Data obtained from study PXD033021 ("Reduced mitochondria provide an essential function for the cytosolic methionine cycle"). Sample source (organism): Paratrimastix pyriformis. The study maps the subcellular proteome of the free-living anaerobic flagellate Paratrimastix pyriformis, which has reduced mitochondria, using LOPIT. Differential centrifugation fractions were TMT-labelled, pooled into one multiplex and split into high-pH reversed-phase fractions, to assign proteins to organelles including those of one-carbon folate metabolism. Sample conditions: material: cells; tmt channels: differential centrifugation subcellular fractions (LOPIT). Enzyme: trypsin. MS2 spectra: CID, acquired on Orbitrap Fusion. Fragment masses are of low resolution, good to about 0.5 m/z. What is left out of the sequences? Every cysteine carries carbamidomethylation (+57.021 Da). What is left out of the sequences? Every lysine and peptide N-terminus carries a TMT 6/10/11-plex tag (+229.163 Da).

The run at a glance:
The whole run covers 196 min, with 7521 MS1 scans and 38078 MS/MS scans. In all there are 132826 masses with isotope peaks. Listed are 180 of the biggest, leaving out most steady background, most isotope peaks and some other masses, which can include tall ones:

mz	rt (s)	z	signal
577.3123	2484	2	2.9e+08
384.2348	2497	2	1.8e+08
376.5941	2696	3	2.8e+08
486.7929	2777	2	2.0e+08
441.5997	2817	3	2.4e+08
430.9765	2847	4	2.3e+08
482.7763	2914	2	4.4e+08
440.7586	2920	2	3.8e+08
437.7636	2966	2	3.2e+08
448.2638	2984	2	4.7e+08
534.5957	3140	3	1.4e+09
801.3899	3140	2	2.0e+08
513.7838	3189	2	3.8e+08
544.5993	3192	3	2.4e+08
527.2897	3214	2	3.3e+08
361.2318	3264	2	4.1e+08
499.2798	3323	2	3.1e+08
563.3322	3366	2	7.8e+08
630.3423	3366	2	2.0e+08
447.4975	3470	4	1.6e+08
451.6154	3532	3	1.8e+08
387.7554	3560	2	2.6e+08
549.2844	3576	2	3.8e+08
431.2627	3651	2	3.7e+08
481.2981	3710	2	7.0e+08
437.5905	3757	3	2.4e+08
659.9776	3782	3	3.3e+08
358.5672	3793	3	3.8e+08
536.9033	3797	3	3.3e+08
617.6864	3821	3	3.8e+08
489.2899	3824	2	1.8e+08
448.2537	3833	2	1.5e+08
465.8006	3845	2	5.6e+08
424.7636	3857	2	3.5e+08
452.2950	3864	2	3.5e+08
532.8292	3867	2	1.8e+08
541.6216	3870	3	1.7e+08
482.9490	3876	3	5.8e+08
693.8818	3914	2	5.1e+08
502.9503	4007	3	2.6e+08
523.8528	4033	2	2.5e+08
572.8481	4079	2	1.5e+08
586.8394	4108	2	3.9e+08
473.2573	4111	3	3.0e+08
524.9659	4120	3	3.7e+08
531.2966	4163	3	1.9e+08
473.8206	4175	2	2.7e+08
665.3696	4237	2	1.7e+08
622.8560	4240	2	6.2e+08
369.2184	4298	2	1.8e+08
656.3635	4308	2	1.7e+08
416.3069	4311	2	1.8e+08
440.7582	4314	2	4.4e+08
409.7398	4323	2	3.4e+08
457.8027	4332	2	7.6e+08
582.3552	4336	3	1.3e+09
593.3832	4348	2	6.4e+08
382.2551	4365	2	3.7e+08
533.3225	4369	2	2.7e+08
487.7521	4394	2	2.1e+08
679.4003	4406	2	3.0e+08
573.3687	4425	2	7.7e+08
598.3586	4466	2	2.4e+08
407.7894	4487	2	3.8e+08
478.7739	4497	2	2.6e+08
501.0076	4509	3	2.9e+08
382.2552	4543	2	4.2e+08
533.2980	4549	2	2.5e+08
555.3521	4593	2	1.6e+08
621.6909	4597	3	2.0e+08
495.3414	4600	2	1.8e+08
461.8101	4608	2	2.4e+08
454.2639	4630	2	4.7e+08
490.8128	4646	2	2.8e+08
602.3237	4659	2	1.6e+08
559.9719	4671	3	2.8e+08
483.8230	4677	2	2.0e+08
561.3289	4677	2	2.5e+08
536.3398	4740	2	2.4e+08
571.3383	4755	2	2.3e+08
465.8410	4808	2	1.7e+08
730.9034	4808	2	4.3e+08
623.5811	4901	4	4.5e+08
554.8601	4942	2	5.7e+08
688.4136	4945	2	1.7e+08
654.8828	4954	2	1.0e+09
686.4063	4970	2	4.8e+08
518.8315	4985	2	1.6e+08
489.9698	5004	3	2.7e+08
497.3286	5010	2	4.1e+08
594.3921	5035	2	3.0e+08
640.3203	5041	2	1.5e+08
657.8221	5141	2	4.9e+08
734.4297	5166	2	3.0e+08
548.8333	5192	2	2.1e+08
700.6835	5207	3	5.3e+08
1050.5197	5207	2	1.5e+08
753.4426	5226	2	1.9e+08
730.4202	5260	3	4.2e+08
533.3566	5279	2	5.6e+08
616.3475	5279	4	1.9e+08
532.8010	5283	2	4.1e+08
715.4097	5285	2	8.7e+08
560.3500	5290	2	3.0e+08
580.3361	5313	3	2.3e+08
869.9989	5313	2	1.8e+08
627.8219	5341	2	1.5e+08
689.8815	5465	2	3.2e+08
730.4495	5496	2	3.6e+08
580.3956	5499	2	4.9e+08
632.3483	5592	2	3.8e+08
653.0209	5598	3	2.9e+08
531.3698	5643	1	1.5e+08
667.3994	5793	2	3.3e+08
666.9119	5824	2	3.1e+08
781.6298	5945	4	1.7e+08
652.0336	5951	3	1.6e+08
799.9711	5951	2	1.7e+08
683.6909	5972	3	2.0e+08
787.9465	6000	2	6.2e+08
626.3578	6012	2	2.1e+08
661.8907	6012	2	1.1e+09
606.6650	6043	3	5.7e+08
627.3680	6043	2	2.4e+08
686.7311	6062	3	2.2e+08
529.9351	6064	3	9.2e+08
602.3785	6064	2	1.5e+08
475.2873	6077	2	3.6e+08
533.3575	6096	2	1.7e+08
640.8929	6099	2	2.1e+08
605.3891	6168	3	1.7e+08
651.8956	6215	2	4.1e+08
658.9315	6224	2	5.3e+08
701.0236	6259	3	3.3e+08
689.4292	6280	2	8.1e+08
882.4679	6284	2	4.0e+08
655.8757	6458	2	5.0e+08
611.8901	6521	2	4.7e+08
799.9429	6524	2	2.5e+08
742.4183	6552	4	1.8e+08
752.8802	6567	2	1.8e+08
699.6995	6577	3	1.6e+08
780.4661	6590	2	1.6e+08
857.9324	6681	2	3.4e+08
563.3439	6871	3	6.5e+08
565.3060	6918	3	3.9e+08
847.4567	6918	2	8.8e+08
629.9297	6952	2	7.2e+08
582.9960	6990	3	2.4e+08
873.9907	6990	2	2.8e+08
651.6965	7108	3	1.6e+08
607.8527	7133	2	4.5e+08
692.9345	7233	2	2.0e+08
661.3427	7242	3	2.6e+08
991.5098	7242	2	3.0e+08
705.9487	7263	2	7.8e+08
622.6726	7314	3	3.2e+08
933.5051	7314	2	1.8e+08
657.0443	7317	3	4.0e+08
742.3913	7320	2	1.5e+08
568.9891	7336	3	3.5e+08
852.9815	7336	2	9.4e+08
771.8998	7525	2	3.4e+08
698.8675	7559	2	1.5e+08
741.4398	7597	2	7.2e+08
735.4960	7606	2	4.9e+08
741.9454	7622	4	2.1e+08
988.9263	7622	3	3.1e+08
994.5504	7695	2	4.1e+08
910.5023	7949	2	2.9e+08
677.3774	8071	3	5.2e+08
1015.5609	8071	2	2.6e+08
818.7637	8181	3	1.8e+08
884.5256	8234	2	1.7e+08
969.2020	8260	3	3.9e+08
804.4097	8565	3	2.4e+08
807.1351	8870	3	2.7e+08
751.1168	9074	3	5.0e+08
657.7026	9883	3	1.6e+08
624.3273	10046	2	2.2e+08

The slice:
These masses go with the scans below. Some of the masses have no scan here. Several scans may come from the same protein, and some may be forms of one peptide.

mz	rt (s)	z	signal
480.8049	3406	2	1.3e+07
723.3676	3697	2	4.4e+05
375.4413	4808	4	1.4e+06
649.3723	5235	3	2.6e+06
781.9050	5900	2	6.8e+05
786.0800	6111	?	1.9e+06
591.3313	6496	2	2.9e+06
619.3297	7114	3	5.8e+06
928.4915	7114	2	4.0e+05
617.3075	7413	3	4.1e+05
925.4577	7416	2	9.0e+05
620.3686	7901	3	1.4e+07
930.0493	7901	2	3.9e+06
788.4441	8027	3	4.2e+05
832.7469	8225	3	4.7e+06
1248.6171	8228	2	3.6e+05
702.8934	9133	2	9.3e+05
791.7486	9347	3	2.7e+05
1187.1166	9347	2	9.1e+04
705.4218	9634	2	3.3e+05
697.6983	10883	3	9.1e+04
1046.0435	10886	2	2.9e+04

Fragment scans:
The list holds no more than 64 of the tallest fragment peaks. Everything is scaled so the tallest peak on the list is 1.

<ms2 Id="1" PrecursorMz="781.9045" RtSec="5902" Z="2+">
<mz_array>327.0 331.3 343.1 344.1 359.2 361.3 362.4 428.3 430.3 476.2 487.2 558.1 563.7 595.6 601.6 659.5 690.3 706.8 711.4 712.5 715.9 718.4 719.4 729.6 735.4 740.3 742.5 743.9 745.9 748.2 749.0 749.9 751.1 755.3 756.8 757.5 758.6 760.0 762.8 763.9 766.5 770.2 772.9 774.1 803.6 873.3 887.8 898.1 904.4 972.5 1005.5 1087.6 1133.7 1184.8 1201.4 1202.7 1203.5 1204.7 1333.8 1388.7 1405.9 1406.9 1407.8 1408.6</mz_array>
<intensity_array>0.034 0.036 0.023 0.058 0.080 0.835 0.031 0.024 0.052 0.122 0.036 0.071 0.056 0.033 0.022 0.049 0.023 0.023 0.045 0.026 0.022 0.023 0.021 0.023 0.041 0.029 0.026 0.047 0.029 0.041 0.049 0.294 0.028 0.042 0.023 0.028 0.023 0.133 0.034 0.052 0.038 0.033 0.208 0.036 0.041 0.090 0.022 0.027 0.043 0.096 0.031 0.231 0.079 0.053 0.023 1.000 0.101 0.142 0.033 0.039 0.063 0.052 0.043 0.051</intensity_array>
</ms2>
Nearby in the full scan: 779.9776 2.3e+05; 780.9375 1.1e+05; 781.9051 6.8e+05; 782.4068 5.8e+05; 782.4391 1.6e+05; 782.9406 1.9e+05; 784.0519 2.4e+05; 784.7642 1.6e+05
Sequence: EAGATTLVDDWR (confidence 0.99)
Source protein: HAD family phosphatase (PAPYR_5149, A0ABQ8UIN1)
Fragment annotation:
a1	331.3
y2-NH3	344.1
b1	359.2
y2	361.3
y2 isotope	362.4
b2	430.3
y3	476.2
b3	487.2
b5	659.5
y5	690.3
b6-H2O	742.5
p-H2O²⁺	772.9
y6	803.6
b7	873.3
y7	904.4
b8	972.5
y8	1005.5
b9	1087.6
y10	1133.7
b10	1202.7
b10 isotope	1203.5
y11	1204.7
b11	1388.7

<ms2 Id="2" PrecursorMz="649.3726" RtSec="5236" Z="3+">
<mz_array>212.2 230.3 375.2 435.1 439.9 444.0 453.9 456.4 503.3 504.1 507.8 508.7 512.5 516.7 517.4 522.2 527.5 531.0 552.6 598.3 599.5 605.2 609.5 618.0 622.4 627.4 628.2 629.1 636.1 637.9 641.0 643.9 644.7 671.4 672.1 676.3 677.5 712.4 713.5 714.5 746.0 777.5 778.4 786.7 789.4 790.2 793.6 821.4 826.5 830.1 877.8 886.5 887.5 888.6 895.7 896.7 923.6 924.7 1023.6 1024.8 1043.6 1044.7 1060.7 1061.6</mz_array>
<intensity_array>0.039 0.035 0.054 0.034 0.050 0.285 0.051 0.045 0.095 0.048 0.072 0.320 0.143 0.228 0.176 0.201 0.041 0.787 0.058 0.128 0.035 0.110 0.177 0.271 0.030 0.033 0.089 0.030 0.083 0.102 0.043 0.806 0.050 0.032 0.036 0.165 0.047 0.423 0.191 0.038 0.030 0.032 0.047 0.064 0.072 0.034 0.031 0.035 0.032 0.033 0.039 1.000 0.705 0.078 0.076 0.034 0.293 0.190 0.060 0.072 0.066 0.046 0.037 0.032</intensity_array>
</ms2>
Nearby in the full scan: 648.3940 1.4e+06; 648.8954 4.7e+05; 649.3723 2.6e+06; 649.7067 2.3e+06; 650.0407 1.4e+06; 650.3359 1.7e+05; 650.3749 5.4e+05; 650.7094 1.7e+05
Sequence: LLAANPNHPLATESLR (confidence 0.99)
Source protein: RING-type domain-containing protein (PAPYR_8103, A0ABQ8UDV8)
Fragment annotation:
y3	375.2
y8²⁺	444.0
b2	456.4
y9-H2O²⁺	503.3
y9²⁺	512.5
b8-H2O²⁺ or b8-NH3²⁺	522.2
b8²⁺	531.0
b4	598.3
b4 isotope	599.5
y5	605.2
y11²⁺	618.0
b10²⁺	636.1
b11²⁺	671.4
y6	676.3
y6 isotope	677.5
b5	712.4
b5 isotope	713.5
y14²⁺	746.0
y7	789.4
b14²⁺	830.1
y8 or b15²⁺	886.5
b7	923.6
b7 isotope	924.7
y9	1023.6
b8-NH3	1043.6
b8-NH3 isotope	1044.7
b8	1060.7

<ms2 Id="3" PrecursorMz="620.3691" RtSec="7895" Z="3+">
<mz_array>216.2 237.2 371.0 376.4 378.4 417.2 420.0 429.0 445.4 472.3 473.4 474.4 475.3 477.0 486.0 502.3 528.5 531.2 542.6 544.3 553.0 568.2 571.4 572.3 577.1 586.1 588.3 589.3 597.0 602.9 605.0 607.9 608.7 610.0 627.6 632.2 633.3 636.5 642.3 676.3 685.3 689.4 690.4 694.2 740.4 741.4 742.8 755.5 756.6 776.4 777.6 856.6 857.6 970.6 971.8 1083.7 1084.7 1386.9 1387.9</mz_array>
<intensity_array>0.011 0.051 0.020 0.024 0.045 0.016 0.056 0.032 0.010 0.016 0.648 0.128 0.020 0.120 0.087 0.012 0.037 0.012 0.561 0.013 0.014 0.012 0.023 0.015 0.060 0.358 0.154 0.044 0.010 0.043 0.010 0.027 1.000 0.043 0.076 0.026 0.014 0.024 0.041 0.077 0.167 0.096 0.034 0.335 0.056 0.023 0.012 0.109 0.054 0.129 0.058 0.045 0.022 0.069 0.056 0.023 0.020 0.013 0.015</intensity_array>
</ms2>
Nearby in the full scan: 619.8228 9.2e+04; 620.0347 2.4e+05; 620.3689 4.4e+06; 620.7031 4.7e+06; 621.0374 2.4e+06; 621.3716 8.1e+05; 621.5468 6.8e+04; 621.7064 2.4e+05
Sequence: IIDAITNLSTDPK (confidence 0.99)
Source protein: COP9 signalosome complex subunit 3 (PAPYR_5380, A0ABQ8ULM5)
Fragment annotation:
y2²⁺	237.2
y1	376.4
b6-H2O²⁺	420.0
b6²⁺	429.0
y2	473.4
y2 isotope	474.4
b7-H2O²⁺	477.0
b7²⁺	486.0
b8²⁺	542.6
b3	571.4
b9²⁺	586.1
y3	588.3
y3 isotope	589.3
b10-H2O²⁺	627.6
b4	642.3
b11-H2O²⁺ or b11-NH3²⁺	685.3
y4	689.4
y4 isotope	690.4
b11²⁺	694.2
b5	755.5
b5 isotope	756.6
y5	776.4
y5 isotope	777.6
b6	856.6
b6 isotope	857.6
b7	970.6
b8	1083.7
b8 isotope	1084.7
b11	1386.9

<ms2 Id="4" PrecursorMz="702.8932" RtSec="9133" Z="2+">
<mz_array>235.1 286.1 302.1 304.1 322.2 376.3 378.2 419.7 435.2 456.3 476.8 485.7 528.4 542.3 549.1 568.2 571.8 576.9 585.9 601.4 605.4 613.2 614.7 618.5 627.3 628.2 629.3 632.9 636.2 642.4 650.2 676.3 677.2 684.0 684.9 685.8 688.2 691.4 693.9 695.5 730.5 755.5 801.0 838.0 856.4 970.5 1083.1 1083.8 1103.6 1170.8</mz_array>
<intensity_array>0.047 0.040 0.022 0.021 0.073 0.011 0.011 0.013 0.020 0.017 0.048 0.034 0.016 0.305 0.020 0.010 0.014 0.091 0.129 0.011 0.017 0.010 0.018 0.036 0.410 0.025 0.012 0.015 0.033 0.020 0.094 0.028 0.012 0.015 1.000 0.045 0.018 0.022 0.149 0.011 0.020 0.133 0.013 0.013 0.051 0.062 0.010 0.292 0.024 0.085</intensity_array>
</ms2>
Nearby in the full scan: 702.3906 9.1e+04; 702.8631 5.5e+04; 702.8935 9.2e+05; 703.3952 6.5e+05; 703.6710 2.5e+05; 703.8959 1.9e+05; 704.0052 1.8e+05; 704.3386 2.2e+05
Relative to scan 3, the neutral mass is about 454.31 Da lighter. Recurring here: scan 3's b4, b5, b6, b7 and b8. Shifted by that mass: that scan's y4 to 235.1 (y2 here), y5 to 322.2 (y3 here).
Sequence: IIDAITNLSTD (confidence 0.99)
Source protein: COP9 signalosome complex subunit 3 (PAPYR_5380, A0ABQ8ULM5)
Fragment annotation:
y2	235.1
y3-H2O	304.1
y3	322.2
b4	642.4
y6	650.2
p-H2O²⁺	693.9
b5	755.5
b6	856.4
b7	970.5
b8	1083.8
b9	1170.8

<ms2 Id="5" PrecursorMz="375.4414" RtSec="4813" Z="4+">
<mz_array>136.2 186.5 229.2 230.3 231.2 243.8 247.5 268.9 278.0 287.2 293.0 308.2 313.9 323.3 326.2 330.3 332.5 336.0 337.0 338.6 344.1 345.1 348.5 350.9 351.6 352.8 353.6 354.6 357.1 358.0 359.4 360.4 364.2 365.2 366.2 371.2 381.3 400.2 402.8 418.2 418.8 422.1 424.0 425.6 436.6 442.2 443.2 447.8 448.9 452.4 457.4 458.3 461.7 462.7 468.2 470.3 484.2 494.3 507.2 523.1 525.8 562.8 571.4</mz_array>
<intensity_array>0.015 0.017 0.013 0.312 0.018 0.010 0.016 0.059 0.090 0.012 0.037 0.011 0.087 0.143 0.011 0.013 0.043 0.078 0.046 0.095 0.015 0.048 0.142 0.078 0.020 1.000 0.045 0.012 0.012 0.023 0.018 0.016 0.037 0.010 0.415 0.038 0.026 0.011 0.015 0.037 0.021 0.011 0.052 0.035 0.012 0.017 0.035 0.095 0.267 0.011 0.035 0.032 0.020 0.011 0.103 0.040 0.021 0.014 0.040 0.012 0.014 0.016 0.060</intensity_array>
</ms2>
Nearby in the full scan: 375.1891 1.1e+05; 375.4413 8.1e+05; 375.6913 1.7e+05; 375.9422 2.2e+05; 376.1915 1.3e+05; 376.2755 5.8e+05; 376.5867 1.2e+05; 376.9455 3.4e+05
Sequence: no reliable match

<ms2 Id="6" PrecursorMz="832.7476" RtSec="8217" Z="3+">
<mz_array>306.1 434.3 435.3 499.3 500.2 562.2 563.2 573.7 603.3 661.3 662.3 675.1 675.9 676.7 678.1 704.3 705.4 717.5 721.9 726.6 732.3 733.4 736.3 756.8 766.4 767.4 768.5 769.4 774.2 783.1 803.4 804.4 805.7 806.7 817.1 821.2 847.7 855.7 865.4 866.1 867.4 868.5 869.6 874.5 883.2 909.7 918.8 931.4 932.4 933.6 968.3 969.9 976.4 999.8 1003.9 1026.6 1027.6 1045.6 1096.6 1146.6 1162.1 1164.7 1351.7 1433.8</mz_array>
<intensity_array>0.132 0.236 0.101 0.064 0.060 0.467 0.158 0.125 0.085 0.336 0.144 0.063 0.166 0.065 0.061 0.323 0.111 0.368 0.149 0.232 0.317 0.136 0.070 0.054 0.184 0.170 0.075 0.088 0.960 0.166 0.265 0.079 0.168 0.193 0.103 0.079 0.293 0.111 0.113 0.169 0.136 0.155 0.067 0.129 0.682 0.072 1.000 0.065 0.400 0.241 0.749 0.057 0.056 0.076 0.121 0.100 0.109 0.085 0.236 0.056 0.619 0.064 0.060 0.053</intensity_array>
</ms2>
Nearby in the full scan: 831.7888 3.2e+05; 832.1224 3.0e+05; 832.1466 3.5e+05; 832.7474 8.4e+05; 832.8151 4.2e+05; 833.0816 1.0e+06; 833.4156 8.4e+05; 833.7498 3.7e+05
Sequence: SASQTPESFDATIEAAVQQMR (confidence 0.85)
Fragment annotation:
y2	306.1
y4	562.2
y4 isotope	563.2
y10²⁺	573.7
b4	603.3
y5	661.3
y5 isotope	662.3
b11²⁺	675.9
b5	704.3
b5 isotope	705.4
b12-H2O²⁺	717.5
b12²⁺	726.6
y6	732.3
y6 isotope	733.4
b13²⁺	783.1
y7	803.4
y7 isotope	804.4
b15²⁺	883.2
b16²⁺	918.8
y8	932.4
y8 isotope	933.6
b17²⁺	968.3
y9	1045.6

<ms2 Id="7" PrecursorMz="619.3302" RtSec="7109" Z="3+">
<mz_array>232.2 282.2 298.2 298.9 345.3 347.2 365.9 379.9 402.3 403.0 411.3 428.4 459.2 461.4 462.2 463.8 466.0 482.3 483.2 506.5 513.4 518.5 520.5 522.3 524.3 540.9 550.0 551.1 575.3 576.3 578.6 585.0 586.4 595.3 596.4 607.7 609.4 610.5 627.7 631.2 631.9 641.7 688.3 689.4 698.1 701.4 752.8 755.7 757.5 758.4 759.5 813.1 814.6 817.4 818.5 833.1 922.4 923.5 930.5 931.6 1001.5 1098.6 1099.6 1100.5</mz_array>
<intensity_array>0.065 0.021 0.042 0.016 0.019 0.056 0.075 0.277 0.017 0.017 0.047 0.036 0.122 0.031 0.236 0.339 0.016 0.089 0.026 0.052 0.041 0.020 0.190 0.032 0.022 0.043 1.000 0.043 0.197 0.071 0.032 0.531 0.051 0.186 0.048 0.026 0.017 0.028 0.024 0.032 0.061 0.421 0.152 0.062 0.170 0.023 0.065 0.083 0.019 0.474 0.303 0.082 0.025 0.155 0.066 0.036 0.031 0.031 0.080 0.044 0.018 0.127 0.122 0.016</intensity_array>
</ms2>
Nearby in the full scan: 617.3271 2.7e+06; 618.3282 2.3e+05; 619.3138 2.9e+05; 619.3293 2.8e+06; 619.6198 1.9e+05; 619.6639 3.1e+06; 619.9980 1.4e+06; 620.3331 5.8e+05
Sequence: DHLYPALELLDDGR (confidence 0.99)
Source protein: RING-type domain-containing protein (PAPYR_8103, A0ABQ8UDV8)
Fragment annotation:
y2	232.2
b3²⁺	298.2
b1	345.3
y3	347.2
b4²⁺	379.9
y4	462.2
b6²⁺	463.8
b2	482.3
b2 isotope	483.2
b7²⁺	520.5
y10²⁺	550.0
y5	575.3
y5 isotope	576.3
b8²⁺	585.0
b3	595.3
b3 isotope	596.4
b9²⁺	641.7
y6	688.3
y6 isotope	689.4
b10²⁺	698.1
b11²⁺	755.7
b4	758.4
b4 isotope	759.5
b12²⁺	813.1
y7	817.4
y7 isotope	818.5
y8	930.5
y8 isotope	931.6
y9	1001.5
y10	1098.6

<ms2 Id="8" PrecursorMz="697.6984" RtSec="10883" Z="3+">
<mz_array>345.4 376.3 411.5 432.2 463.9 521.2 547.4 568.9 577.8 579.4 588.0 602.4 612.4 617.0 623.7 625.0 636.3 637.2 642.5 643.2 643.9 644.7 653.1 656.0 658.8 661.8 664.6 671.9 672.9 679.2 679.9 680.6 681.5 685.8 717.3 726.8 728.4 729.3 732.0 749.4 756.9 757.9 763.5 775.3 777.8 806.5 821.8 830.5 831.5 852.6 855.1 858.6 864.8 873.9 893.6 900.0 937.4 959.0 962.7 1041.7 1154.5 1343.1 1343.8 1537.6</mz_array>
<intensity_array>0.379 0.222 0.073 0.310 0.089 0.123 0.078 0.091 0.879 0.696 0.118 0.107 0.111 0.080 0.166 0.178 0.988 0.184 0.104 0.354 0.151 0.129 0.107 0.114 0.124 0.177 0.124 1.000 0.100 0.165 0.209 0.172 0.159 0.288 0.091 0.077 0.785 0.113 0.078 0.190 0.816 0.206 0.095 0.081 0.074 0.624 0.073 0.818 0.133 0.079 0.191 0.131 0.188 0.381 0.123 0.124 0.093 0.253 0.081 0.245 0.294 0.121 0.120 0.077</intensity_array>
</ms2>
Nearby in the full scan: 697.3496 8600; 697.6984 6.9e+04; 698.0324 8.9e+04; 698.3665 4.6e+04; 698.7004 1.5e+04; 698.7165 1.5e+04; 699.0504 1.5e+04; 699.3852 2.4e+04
Sequence: IADYFSDLMGIGFSGIR (confidence 0.99)
Source protein: Alpha amylase domain protein (PAPYR_9735, A0ABQ8UBC4)
Fragment annotation:
y3	345.4
y4	432.2
b8-H2O²⁺	568.9
b8²⁺	577.8
y5	579.4
y6	636.3
y6 isotope	637.2
b9²⁺	643.2
b10²⁺	671.9
b11²⁺	728.4
y7	749.4
b12²⁺	756.9
y8	806.5
b13²⁺	830.5
b14²⁺	873.9
b15-H2O²⁺	893.6
y9	937.4
b16²⁺	959.0
b7	1041.7
b8	1154.5

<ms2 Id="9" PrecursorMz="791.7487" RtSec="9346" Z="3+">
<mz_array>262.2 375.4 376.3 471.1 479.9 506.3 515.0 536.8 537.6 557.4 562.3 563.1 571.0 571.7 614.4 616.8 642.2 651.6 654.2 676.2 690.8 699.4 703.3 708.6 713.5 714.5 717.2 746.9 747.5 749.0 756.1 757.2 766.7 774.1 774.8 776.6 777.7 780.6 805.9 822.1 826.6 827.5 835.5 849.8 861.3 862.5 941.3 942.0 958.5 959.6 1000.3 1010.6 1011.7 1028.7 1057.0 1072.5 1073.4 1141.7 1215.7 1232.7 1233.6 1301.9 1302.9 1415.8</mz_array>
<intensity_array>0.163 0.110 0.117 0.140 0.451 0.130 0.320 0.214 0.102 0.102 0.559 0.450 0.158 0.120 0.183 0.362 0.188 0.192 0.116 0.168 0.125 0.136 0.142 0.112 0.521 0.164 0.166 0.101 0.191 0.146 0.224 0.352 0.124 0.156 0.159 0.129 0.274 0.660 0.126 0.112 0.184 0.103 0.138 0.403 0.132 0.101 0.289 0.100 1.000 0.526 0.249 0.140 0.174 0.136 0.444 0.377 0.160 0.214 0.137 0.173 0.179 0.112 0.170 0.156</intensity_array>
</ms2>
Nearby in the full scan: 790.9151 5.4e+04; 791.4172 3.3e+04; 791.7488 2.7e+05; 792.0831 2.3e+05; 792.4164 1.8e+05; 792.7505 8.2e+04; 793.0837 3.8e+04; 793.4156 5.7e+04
Sequence: TLLGVLDSLCNPNADDALSR (confidence 0.99)
Source protein: Rap/ran GTPase-activating protein (PAPYR_4321, A0ABQ8UMA1)
Fragment annotation:
y2	262.2
y3	375.4
y9²⁺	479.9
b8²⁺	515.0
y10²⁺	536.8
b3	557.4
b4	614.4
y11²⁺	616.8
b10²⁺	651.6
b11-H2O²⁺	699.4
b11²⁺	708.6
b5	713.5
b5 isotope	714.5
y13²⁺	717.2
y7	747.5
b12²⁺	757.2
y14²⁺	774.8
b6	826.6
b6 isotope	827.5
b14²⁺	849.8
y8	861.3
y9	958.5
y9 isotope	959.6
b17²⁺	1000.3
b8-H2O	1010.6
b8	1028.7
b18²⁺	1057.0
y10	1072.5
y10 isotope	1073.4
b9	1141.7
y11	1232.7
b10	1301.9
b11	1415.8

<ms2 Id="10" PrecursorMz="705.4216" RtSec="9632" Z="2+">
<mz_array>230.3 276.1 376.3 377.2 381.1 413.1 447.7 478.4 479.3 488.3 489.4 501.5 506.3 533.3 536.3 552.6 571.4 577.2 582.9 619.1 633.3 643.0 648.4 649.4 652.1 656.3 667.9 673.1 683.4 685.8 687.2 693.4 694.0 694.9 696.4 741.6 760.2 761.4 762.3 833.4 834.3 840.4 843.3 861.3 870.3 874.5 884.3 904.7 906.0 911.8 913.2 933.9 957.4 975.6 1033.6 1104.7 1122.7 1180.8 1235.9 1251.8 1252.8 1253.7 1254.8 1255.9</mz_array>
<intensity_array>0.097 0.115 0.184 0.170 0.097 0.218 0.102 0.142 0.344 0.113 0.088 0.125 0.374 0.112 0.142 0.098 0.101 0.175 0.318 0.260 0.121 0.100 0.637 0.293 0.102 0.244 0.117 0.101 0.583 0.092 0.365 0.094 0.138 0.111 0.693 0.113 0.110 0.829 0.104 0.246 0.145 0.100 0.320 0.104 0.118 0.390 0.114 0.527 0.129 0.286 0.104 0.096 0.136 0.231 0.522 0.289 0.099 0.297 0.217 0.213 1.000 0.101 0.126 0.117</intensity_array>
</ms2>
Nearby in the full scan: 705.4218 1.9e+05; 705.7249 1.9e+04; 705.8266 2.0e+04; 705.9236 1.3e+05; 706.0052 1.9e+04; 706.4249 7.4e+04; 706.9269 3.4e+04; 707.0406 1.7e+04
Sequence: no peptide assigned

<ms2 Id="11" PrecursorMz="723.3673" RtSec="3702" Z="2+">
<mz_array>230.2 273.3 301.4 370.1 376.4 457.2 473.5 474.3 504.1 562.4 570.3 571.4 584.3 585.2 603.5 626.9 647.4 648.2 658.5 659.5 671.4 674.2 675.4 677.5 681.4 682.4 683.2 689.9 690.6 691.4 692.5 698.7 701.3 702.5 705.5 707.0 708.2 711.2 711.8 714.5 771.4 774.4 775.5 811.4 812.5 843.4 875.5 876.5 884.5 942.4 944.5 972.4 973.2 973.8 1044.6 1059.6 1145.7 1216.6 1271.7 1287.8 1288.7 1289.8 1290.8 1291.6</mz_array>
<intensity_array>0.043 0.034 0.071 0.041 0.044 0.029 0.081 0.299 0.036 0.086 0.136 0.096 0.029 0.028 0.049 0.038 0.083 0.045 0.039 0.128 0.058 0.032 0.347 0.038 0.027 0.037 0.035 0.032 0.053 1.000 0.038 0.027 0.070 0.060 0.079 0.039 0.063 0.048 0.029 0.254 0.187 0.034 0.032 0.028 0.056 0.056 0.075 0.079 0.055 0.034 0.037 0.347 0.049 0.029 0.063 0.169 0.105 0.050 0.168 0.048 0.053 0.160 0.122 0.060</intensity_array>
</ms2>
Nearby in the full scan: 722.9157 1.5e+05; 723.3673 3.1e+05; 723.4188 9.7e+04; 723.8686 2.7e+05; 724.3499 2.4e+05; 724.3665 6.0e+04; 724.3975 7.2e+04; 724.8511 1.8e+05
Sequence: ATCLPAESPDR (confidence 0.99)
Source protein: HAD family phosphatase (PAPYR_5149, A0ABQ8UIN1)
Fragment annotation:
b1	301.4
y4	474.3
b3	562.4
y5	603.5
a4	647.4
b4	675.4
p-H2O²⁺	714.5
y7	771.4
b6	843.4
y8	884.5
b7	972.4
y9	1044.6
b8	1059.6
y10	1145.7
b10	1271.7

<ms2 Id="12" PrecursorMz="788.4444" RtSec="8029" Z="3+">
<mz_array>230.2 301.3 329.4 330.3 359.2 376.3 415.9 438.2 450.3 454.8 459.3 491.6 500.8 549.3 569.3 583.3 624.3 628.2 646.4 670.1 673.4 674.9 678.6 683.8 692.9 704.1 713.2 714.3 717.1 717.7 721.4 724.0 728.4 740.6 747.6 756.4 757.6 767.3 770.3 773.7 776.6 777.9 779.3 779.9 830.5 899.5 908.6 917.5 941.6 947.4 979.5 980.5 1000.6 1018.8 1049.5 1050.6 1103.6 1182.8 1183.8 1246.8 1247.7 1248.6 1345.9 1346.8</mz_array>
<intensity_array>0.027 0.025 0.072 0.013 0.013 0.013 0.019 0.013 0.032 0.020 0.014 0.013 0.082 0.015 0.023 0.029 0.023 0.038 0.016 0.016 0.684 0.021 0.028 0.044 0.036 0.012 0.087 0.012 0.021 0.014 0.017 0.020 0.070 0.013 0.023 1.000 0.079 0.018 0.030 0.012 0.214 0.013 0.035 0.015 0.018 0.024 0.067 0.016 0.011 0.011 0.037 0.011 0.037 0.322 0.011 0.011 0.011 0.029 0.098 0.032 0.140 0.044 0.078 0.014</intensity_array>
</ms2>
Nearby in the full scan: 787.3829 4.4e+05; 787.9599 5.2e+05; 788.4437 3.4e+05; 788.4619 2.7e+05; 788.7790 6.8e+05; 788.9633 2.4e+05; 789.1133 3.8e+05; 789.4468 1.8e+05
Sequence: TFPAALSTPPTAAPLESPLPR (confidence 0.99)
Source protein: Uncharacterized protein (PAPYR_1418, A0ABQ8UV21)
Fragment annotation:
a2	450.3
b8-H2O²⁺	500.8
y5	569.3
y13²⁺	673.4
b12²⁺	692.9
b13²⁺	728.4
b14²⁺	776.6
b7-H2O	899.5
y8	908.6
y9	979.5
y9 isotope	980.5
b8-H2O	1000.6
b8	1018.8
y13	1345.9
y13 isotope	1346.8

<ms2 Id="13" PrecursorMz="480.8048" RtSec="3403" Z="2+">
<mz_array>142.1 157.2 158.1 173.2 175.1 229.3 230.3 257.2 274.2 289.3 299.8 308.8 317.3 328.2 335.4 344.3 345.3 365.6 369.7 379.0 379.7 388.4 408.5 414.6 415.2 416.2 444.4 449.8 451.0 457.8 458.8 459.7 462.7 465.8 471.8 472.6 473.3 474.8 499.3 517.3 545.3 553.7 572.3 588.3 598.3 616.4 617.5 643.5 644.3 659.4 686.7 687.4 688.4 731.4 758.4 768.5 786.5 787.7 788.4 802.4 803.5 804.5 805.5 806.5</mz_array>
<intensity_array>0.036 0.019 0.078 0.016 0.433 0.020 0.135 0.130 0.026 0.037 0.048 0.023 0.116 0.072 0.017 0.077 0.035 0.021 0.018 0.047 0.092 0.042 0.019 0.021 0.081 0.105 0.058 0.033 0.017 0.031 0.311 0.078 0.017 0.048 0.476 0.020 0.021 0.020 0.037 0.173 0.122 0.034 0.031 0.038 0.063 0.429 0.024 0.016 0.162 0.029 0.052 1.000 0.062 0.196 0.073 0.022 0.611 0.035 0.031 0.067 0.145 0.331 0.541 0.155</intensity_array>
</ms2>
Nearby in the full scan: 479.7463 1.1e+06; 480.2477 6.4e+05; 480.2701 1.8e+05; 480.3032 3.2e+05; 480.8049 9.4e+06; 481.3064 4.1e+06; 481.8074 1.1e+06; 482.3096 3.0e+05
Sequence: SVTVAVR (confidence 0.99)
Source protein: COP9 signalosome complex subunit 3 (PAPYR_5380, A0ABQ8ULM5)
Fragment annotation:
y1-NH3	158.1
y1	175.1
y2-NH3	257.2
y2	274.2
a1	289.3
b1	317.3
y3-NH3	328.2
a2	388.4
b2	416.2
y4	444.4
p-H2O²⁺	471.8
b3-H2O	499.3
b3	517.3
y5	545.3
b4-H2O	598.3
b4	616.4
b4 isotope	617.5
y6	644.3
a5	659.4
b5	687.4
b5 isotope	688.4
b6-H2O	768.5
b6	786.5

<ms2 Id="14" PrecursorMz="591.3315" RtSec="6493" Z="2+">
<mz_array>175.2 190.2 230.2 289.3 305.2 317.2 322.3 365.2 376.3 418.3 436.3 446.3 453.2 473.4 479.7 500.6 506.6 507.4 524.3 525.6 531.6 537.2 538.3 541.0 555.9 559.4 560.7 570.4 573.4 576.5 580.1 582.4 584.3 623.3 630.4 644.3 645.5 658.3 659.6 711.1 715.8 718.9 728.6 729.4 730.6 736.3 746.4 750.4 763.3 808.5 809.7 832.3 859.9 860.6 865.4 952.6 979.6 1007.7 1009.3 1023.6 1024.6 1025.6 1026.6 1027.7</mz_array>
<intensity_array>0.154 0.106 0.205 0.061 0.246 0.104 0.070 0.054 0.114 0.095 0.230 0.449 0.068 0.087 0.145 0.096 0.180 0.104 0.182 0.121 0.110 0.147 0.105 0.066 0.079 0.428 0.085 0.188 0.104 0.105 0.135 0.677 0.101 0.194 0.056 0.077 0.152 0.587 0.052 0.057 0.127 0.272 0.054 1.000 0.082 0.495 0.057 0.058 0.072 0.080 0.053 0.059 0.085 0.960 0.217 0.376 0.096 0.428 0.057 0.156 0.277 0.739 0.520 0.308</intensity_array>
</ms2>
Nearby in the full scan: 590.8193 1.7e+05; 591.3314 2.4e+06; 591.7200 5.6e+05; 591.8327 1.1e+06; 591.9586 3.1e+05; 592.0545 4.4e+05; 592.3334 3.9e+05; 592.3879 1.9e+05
Sequence: SELVAMFR (confidence 0.99)
Source protein: RING-type domain-containing protein (PAPYR_8103, A0ABQ8UDV8)
Fragment annotation:
y1	175.2
a1	289.3
y2-NH3	305.2
b1	317.2
y2	322.3
a2	418.3
y3-NH3	436.3
b2	446.3
y3	453.2
y4	524.3
b3	559.4
p-H2O²⁺	582.4
y5	623.3
a4	630.4
b4	658.3
b5	729.4
y6	736.3
b6	860.6
y7	865.4
b7	1007.7

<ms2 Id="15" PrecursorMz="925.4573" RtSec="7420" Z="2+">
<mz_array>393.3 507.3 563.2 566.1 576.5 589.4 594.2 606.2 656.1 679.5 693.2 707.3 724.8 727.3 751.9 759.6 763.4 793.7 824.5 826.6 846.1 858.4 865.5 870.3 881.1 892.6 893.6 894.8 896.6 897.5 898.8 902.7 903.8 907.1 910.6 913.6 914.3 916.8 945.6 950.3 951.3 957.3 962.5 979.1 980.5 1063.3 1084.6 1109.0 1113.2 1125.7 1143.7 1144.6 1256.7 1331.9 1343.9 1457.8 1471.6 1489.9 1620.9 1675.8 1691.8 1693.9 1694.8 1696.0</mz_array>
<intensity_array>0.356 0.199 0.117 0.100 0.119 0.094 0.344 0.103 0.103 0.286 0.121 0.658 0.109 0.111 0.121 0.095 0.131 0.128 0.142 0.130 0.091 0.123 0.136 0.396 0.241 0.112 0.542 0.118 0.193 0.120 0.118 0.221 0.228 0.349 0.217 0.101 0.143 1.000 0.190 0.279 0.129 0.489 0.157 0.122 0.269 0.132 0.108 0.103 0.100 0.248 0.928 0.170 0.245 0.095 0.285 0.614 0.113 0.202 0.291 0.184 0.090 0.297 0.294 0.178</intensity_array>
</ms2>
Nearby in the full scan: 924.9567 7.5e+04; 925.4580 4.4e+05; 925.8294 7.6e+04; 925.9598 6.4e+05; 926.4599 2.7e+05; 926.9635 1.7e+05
Sequence: YNSIWSYTSSAWR (confidence 0.99)
Source protein: RING-type domain-containing protein (PAPYR_8103, A0ABQ8UDV8)
Fragment annotation:
b1	393.3
b2	507.3
b3-H2O	576.5
y5-NH3	589.4
b3	594.2
y5	606.2
a4	679.5
y6	707.3
a5	865.5
y7	870.3
b5	893.6
p-H2O²⁺	916.8
y8	957.3
b6-H2O	962.5
b6	980.5
b7-H2O or y9-H2O	1125.7
y9	1143.7
y9 isotope	1144.6
y10	1256.7
b9	1331.9
y11	1343.9
y12	1457.8
b11-H2O	1471.6
b11	1489.9
b12	1675.8

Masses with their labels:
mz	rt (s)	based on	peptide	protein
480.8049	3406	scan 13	SVTVAVR	COP9 signalosome complex subunit 3 (A0ABQ8ULM5)
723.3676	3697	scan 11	ATCLPAESPDR	HAD family phosphatase (A0ABQ8UIN1)
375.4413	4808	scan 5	not assigned	-
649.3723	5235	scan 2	LLAANPNHPLATESLR	RING-type domain-containing protein (A0ABQ8UDV8)
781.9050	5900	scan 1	EAGATTLVDDWR	HAD family phosphatase (A0ABQ8UIN1)
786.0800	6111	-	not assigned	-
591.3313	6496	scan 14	SELVAMFR	RING-type domain-containing protein (A0ABQ8UDV8)
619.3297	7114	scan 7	DHLYPALELLDDGR	RING-type domain-containing protein (A0ABQ8UDV8)
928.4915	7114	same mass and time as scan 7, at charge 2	DHLYPALELLDDGR	RING-type domain-containing protein (A0ABQ8UDV8)
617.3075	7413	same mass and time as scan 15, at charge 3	YNSIWSYTSSAWR	RING-type domain-containing protein (A0ABQ8UDV8)
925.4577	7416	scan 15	YNSIWSYTSSAWR	RING-type domain-containing protein (A0ABQ8UDV8)
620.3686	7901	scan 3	IIDAITNLSTDPK	COP9 signalosome complex subunit 3 (A0ABQ8ULM5)
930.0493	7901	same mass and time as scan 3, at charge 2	IIDAITNLSTDPK	COP9 signalosome complex subunit 3 (A0ABQ8ULM5)
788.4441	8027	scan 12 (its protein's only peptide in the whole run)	TFPAALSTPPTAAPLESPLPR	Uncharacterized protein (A0ABQ8UV21) (rests on one peptide)
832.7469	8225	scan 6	SASQTPESFDATIEAAVQQMR	-
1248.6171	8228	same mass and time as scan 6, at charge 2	SASQTPESFDATIEAAVQQMR	-
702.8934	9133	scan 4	IIDAITNLSTD	COP9 signalosome complex subunit 3 (A0ABQ8ULM5)
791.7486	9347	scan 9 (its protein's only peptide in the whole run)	TLLGVLDSLCNPNADDALSR	Rap/ran GTPase-activating protein (A0ABQ8UMA1) (rests on one peptide)
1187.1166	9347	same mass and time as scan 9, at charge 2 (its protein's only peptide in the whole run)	TLLGVLDSLCNPNADDALSR	Rap/ran GTPase-activating protein (A0ABQ8UMA1) (rests on one peptide)
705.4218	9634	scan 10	not assigned	-
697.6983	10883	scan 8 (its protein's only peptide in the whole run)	IADYFSDLMGIGFSGIR	Alpha amylase domain protein (A0ABQ8UBC4) (rests on one peptide)
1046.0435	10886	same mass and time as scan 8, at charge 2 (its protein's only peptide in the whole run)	IADYFSDLMGIGFSGIR	Alpha amylase domain protein (A0ABQ8UBC4) (rests on one peptide)

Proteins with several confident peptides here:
- Scans 1 and 11: 2 peptides of HAD family phosphatase (PAPYR_5149, A0ABQ8UIN1). These scans cover residues 120-130 and 230-241 of its 268 residues.
- Scans 2, 7, 14 and 15: 4 peptides of RING-type domain-containing protein (PAPYR_8103, A0ABQ8UDV8). These scans cover residues 379-394, 485-497 and 502-523 of its 580 residues.
- Scans 3, 4 and 13: 3 peptides of COP9 signalosome complex subunit 3 (PAPYR_5380, A0ABQ8ULM5). These scans cover residues 4-16 and 111-117 of its 411 residues.